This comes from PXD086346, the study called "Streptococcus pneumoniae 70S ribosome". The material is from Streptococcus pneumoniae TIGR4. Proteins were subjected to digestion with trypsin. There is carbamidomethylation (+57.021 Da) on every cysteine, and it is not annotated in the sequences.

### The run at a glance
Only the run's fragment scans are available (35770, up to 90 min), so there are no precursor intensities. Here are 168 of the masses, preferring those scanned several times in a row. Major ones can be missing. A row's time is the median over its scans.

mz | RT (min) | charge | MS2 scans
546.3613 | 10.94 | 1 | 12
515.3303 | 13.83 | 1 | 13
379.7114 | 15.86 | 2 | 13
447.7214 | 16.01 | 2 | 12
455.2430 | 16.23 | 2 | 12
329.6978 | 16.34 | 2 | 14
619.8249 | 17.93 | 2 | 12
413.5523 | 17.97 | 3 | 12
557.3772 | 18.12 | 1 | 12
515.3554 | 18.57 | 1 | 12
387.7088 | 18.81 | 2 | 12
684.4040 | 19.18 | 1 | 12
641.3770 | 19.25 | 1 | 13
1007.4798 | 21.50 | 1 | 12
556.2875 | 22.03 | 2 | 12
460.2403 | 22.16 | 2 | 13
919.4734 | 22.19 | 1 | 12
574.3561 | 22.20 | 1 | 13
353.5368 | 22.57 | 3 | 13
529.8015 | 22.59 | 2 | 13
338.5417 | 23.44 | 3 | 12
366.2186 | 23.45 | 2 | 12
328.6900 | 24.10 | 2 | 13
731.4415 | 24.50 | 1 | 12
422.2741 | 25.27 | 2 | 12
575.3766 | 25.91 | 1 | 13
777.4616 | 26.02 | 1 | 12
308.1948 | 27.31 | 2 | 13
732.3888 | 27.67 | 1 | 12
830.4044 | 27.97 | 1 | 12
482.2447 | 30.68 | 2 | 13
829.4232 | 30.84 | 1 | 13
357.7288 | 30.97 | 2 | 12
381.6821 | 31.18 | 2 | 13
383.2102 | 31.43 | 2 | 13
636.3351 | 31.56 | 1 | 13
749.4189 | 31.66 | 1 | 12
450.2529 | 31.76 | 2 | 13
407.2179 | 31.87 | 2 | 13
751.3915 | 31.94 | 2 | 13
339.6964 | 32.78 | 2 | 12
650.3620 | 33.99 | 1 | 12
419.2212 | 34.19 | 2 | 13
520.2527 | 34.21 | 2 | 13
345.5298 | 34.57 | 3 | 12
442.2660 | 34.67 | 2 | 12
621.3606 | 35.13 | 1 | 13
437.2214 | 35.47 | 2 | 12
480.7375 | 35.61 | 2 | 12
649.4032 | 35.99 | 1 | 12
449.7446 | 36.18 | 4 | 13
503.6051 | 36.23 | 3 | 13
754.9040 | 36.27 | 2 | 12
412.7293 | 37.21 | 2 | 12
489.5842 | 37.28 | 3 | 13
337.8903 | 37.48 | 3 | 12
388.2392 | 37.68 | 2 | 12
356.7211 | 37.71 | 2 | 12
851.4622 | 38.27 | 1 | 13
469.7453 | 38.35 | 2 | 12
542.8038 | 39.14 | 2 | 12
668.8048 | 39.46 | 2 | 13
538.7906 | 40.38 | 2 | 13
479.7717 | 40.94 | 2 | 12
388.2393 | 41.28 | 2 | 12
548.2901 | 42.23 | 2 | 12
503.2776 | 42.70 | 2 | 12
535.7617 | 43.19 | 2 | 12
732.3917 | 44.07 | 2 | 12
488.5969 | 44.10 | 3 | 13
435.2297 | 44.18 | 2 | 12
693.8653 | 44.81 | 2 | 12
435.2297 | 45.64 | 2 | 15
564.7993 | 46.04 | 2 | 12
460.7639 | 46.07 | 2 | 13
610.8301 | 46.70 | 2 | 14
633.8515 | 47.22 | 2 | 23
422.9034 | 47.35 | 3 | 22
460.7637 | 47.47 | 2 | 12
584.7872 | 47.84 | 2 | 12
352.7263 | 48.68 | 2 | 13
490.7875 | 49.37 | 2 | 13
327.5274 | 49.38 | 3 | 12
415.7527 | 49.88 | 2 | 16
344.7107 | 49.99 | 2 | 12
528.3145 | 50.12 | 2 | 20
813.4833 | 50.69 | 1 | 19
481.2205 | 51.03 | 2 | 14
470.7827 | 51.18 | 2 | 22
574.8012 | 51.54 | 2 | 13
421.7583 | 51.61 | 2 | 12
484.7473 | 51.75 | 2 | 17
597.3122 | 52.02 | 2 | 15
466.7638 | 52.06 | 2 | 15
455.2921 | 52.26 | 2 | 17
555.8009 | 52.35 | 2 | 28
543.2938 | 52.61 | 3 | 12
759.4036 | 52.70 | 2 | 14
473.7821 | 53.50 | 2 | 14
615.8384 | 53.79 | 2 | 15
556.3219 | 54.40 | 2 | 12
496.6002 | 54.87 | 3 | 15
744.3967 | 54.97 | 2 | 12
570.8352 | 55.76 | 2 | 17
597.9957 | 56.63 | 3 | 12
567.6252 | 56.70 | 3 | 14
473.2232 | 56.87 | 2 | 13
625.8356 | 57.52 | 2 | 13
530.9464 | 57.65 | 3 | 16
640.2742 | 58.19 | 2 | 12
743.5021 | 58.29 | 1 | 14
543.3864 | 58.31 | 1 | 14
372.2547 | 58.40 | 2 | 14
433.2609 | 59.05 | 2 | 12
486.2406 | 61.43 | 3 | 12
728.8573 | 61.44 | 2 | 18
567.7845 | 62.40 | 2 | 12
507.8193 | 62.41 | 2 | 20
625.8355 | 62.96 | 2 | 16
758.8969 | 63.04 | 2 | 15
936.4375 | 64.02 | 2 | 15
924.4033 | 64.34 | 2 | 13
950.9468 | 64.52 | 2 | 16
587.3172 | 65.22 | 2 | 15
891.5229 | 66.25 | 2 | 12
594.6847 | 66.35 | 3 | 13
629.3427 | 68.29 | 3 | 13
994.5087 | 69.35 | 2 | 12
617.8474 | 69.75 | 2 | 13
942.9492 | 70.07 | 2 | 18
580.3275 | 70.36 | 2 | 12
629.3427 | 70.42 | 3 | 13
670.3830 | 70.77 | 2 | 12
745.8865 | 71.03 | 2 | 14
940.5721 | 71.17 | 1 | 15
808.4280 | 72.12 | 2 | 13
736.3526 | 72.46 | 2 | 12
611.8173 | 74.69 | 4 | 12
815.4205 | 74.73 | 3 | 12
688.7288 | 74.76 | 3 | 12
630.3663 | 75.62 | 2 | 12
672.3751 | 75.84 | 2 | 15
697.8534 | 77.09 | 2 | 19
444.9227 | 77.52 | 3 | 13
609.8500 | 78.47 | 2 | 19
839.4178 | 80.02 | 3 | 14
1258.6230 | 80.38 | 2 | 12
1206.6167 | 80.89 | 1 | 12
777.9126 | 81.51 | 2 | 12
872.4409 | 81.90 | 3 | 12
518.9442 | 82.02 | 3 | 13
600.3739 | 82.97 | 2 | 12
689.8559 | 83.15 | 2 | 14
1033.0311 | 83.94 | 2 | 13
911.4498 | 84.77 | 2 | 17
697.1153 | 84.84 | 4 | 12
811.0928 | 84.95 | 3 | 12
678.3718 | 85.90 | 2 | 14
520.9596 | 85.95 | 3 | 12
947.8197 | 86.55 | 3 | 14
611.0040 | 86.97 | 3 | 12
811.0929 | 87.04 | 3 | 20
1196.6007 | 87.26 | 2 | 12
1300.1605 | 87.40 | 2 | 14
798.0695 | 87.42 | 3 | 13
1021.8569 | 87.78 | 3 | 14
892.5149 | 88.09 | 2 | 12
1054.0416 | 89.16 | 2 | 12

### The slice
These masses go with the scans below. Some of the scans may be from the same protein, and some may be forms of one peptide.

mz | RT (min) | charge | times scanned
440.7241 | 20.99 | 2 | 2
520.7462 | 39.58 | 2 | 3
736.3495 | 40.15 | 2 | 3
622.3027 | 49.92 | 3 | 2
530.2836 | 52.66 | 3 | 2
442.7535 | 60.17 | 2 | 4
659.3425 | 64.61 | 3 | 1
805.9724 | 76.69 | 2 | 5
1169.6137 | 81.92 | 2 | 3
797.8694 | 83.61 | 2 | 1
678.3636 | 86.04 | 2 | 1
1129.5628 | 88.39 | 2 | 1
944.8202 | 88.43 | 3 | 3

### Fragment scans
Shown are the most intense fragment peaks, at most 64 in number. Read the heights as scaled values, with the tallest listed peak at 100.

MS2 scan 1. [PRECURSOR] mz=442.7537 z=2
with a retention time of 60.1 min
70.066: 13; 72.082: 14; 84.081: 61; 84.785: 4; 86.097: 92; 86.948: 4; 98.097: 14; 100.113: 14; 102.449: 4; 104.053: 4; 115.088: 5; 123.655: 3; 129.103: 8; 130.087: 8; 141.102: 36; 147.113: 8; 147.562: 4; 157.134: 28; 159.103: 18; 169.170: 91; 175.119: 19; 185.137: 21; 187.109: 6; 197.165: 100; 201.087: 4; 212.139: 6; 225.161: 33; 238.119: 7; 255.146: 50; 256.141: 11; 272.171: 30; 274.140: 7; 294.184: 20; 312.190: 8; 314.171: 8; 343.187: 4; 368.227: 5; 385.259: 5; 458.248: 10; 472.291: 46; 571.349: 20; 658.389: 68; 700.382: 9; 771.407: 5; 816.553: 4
Top hit: LAELWPR
Reliability: confident, 99%
Source protein: LicD3 protein (licD3, A0A0H2UQH6)
Annotated peaks: immonium P (70.066) | immonium L/I (86.097) | a(2) (157.134) | y(1) (175.119) | y(2)-NH3 (255.146) | y(2) (272.171) | b(3) (314.171) | y(3) (458.248) | y(5) (700.382) | y(6) (771.407)

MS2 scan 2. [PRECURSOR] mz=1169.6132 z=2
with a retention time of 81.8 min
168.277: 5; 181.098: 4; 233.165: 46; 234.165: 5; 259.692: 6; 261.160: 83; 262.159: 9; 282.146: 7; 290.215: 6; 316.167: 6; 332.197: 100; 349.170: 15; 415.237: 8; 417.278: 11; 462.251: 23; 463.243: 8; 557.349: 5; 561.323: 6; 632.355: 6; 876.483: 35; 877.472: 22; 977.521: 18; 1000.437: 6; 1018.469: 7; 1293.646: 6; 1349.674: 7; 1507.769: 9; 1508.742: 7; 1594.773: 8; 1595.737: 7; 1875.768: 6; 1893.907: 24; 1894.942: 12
Top hit: FIAIPTTSGTGSEVTPFAVISDK
Reliability: confident, 99%
Source protein: Aldehyde-alcohol dehydrogenase (adhE, A0A0H2URT2)
Annotated peaks: a(2) (233.165) | b(2) (261.160) | b(3) (332.197) | y(3) (349.170) | y(4) (462.251) | y(5) (561.323) | y(6) (632.355) | y(8) (876.483) | y(9) (977.521) | y(13) (1349.674) | y(15) (1507.769) | y(16) (1594.773) | y(19) (1893.907)

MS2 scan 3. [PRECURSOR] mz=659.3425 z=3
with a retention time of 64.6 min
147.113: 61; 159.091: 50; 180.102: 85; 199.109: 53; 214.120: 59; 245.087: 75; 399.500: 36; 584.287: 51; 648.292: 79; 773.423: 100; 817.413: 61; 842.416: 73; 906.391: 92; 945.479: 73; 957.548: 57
Top hit: AFKPDTIIALGGGSPM[Oxidation]DAAK
Reliability: fairly confident, 90%
Source protein: Aldehyde-alcohol dehydrogenase (adhE, A0A0H2URT2)
Annotated peaks: y(1) (147.113) | b(4)-NH3 2+ (214.120) | y(6) (648.292) | b(7) (773.423) | y(10) (906.391) | b(9) (957.548)

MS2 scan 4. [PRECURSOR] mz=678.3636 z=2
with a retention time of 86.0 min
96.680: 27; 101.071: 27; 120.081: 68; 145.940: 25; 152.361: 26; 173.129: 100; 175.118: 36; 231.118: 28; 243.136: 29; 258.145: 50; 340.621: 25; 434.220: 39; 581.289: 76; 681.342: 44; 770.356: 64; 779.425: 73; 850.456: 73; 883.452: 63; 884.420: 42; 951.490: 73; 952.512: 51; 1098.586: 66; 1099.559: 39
Top hit: SGIFTAVVFGMAR
Reliability: confident, 99%
Source protein: Phosphate transport system permease protein (SP_1399, A0A0H2UQJ5)
Annotated peaks: immonium F (120.081) | y(1) (175.118) | b(3) (258.145) | y(4) (434.220) | y(5) (581.289) | y(7) (779.425) | y(8) (850.456) | y(9) (951.490) | y(10) (1098.586)

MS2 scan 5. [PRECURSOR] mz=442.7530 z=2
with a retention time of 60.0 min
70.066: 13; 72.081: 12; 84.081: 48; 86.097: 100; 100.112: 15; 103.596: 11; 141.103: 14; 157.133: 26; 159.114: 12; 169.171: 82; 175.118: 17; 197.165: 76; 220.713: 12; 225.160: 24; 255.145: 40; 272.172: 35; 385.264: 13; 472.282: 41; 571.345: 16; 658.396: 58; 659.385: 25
Top hit: LAELWPR
Reliability: fairly confident, 95%
Source protein: LicD3 protein (licD3, A0A0H2UQH6)
Annotated peaks: immonium P (70.066) | immonium L/I (86.097) | a(2) (157.133) | y(1) (175.118) | y(2)-NH3 (255.145) | y(2) (272.172) | y(4) (571.345)

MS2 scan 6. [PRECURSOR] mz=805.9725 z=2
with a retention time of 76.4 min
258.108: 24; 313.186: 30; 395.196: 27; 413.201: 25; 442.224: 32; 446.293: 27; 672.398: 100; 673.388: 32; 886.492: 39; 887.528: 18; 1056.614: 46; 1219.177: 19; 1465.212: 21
Top hit: IAQELGITIPESVLK
Reliability: tentative, 45%
Other contenders: LAQELGITIPESVLK - tentative, 45%
Source protein: ABC transporter substrate-binding protein (SP_1069, A0A0H2UPV6)
Annotated peaks, assuming the first: b(3) (313.186) | internal PESV (413.201) | b(4) (442.224) | y(4) (446.293) | y(6) (672.398) | y(10) (1056.614)

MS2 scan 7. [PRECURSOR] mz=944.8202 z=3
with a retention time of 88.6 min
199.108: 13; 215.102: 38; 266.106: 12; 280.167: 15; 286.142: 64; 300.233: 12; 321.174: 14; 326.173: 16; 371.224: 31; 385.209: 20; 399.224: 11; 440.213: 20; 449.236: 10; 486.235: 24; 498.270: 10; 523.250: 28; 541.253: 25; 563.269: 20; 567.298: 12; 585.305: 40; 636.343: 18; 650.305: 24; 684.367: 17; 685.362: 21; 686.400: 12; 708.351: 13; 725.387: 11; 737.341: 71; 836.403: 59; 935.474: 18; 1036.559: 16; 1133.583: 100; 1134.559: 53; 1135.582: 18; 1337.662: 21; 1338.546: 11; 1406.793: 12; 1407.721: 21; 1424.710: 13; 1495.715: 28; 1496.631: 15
Top hit: VDAIWVPIDNTIASGFPTVVSSNQSSK
Reliability: confident, 99%
Source protein: ABC transporter substrate-binding protein (SP_1069, A0A0H2UPV6)
Annotated peaks: internal PT (199.108) | b(2) (215.102) | b(3) (286.142) | y(3) (321.174) | internal PID (326.173) | b(4) (399.224) | internal PIDN (440.213) | y(4) (449.236) | internal DAIW (486.235) | y(5) (563.269) | y(11) 2+ (567.298) | b(5) (585.305) | y(6) (650.305) | b(6) (684.367) | y(7) (737.341) | y(8) (836.403) | y(9) (935.474) | y(11) (1133.583) | y(13) (1337.662) | y(14) (1424.710) | y(15) (1495.715)

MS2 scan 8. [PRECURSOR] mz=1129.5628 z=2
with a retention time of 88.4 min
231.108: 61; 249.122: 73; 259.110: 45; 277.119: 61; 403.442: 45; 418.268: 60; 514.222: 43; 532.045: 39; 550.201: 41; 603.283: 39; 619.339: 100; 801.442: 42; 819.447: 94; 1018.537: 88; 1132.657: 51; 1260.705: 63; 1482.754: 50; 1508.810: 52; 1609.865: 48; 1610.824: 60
Top hit: EFESGVTTFEIAQSISNSLAK
Reliability: fairly confident, 90%
Source protein: Threonine--tRNA ligase (thrS, Q97PI4)
Annotated peaks: a(2) (249.122) | b(2)-H2O (259.110) | b(2) (277.119) | y(4) (418.268) | y(6) (619.339) | y(8)-H2O (801.442) | y(8) (819.447) | y(10) (1018.537) | y(14) (1508.810) | y(15) (1609.865)

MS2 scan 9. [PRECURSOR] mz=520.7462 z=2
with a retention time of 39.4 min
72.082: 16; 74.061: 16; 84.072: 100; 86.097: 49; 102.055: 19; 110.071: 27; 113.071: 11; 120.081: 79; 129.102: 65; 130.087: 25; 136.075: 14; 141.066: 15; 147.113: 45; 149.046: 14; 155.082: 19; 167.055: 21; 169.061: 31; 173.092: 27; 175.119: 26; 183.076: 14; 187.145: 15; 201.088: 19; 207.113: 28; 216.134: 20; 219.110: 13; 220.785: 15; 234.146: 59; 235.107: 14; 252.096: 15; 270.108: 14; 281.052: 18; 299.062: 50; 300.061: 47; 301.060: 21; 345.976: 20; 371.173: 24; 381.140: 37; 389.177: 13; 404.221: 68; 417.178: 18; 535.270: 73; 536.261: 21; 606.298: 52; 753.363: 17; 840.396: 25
Top hit: EASFAMGATR
Reliability: confident, 99%
Source protein: Phosphate transport system permease protein (SP_1399, A0A0H2UQJ5)
Annotated peaks: immonium T (74.061) | a(1) (102.055) | immonium F (120.081) | a(2) (173.092) | y(1) (175.119) | b(2)-H2O (183.076) | b(2) (201.088) | b(3)-H2O (270.108) | y(4) (404.221) | b(4)-H2O (417.178) | y(5) (535.270) | y(6) (606.298) | y(7) (753.363) | y(8) (840.396)

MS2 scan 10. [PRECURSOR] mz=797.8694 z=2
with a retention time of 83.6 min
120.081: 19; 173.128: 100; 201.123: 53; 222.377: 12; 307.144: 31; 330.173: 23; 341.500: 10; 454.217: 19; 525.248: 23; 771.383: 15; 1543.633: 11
Top hit: SLEMAEYFVAFCK
Reliability: fairly confident, 90%
Source protein: LicD3 protein (licD3, A0A0H2UQH6)
Annotated peaks: immonium F (120.081) | a(2) (173.128) | b(2) (201.123) | y(2) (307.144) | y(4) (525.248) | y(6) (771.383)

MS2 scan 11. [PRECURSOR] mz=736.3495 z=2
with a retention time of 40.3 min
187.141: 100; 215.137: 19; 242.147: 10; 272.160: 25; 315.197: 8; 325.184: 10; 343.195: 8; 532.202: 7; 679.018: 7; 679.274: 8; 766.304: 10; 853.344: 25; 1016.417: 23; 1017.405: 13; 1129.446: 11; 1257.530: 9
Top hit: TIGALYSSSEDNSK
Reliability: fairly confident, 90%
Source protein: ABC transporter substrate-binding protein (SP_1069, A0A0H2UPV6)
Annotated peaks: a(2) (187.141) | b(2) (215.137) | internal IGA (242.147) | b(3) (272.160) | b(4)-H2O (325.184) | b(4) (343.195) | y(6) (679.274) | y(7) (766.304) | y(8) (853.344) | y(9) (1016.417) | y(12) (1257.530)

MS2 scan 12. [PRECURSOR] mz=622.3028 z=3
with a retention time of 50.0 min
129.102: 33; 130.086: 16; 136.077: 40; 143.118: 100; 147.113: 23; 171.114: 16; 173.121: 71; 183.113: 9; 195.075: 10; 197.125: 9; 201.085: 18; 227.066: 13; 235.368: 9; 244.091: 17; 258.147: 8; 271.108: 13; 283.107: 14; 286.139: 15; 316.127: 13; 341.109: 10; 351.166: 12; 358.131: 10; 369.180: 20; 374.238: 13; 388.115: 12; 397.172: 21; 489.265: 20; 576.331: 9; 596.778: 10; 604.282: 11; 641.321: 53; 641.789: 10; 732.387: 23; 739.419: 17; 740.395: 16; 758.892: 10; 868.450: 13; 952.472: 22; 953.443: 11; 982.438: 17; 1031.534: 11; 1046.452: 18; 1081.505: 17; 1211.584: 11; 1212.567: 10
Top hit: GIQDGLAEEGYKDDQVK
Reliability: confident, 99%
Source protein: ABC transporter substrate-binding protein (SP_1069, A0A0H2UPV6)
Annotated peaks: y(1)-H2O (129.102) | y(1)-NH3 (130.086) | immonium Y (136.077) | a(2) (143.118) | y(1) (147.113) | b(2) (171.114) | internal DGL (286.139) | y(3) (374.238) | b(4)-NH3 (397.172) | y(4) (489.265) | y(10)-H2O 2+ (596.778) | y(6) (732.387) | y(8) (952.472) | y(9) (1081.505)

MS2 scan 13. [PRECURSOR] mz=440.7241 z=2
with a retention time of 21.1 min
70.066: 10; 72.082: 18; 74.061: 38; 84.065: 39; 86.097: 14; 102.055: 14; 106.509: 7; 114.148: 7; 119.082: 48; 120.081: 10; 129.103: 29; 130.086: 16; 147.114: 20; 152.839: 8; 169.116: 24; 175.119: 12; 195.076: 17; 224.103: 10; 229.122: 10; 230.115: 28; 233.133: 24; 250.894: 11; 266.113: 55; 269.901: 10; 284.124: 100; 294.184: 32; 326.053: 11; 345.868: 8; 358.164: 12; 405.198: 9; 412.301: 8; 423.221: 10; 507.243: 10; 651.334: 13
Top hit: TQVEEFK
Reliability: fairly confident, 95%
Source protein: ABC transporter substrate-binding protein (SP_1069, A0A0H2UPV6)
Annotated peaks: immonium V (72.082) | a(1) (74.061) | immonium E (102.055) | immonium F (120.081) | y(1)-H2O (129.103) | y(1)-NH3 (130.086) | y(1) (147.114) | b(2) (230.115) | y(2) (294.184) | internal VEE (358.164) | y(3) (423.221) | y(5) (651.334)

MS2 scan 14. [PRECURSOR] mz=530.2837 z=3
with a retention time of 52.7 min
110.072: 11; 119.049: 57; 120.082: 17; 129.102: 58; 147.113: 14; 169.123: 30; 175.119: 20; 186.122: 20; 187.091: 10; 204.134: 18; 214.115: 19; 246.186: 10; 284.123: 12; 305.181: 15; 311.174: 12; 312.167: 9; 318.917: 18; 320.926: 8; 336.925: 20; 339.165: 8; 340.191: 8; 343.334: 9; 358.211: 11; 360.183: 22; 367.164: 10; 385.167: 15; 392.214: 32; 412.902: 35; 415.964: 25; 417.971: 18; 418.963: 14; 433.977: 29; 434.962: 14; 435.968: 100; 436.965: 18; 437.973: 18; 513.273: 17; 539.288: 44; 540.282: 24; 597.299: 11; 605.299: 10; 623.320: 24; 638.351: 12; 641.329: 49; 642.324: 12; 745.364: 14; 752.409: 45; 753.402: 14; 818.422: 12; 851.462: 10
Top hit: GAKPADTPVNVFSTGK
Reliability: confident, 99%
Source protein: ABC transporter substrate-binding protein (SP_1069, A0A0H2UPV6)
Annotated peaks: immonium F (120.082) | y(1)-H2O (129.102) | y(1) (147.113) | y(2)-H2O (186.122) | y(2) (204.134) | internal PAD (284.123) | y(3) (305.181) | internal PVN (311.174) | b(7)-H2O 2+ (312.167) | y(4) (392.214) | y(5) (539.288) | b(6) (540.282) | b(7)-H2O (623.320) | y(6) (638.351) | b(7) (641.329) | y(8) (851.462)

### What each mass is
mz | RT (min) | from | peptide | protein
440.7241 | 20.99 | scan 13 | TQVEEFK | ABC transporter substrate-binding protein (A0A0H2UPV6)
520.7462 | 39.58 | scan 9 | EASFAMGATR | Phosphate transport system permease protein (A0A0H2UQJ5)
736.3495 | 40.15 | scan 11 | TIGALYSSSEDNSK | ABC transporter substrate-binding protein (A0A0H2UPV6)
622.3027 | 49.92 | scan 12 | GIQDGLAEEGYKDDQVK | ABC transporter substrate-binding protein (A0A0H2UPV6)
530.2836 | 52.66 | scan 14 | GAKPADTPVNVFSTGK | ABC transporter substrate-binding protein (A0A0H2UPV6)
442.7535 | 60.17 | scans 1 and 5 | LAELWPR | licD3
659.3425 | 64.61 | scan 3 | AFKPDTIIALGGGSPM[Oxidation]DAAK | adhE
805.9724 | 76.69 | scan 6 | IAQELGITIPESVLK (I or L uncertain) | ABC transporter substrate-binding protein (A0A0H2UPV6)
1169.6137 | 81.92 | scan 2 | FIAIPTTSGTGSEVTPFAVISDK | adhE
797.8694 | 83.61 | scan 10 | SLEMAEYFVAFCK | licD3
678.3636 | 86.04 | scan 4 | SGIFTAVVFGMAR | Phosphate transport system permease protein (A0A0H2UQJ5)
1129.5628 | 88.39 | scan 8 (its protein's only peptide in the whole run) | EFESGVTTFEIAQSISNSLAK | thrS (rests on one peptide)
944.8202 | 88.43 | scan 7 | VDAIWVPIDNTIASGFPTVVSSNQSSK | ABC transporter substrate-binding protein (A0A0H2UPV6)

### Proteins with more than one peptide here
- Scans 1, 5 and 10: 2 peptides of LicD3 protein (licD3, A0A0H2UQH6). These scans cover residues 14-26 and 67-73 of its 281 residues.
- Scans 2 and 3: 2 peptides of Aldehyde-alcohol dehydrogenase (adhE, A0A0H2URT2). These scans cover residues 549-568 and 607-629 of its 883 residues.
- Scans 4 and 9: 2 peptides of Phosphate transport system permease protein (SP_1399, A0A0H2UQJ5). These scans cover residues 188-197 and 211-223 of its 305 residues.
- Scans 6, 7, 11, 12, 13 and 14: 6 peptides of ABC transporter substrate-binding protein (SP_1069, A0A0H2UPV6). These scans cover residues 70-86, 183-203, 235-261, 301-316 and 323-337 of its 344 residues.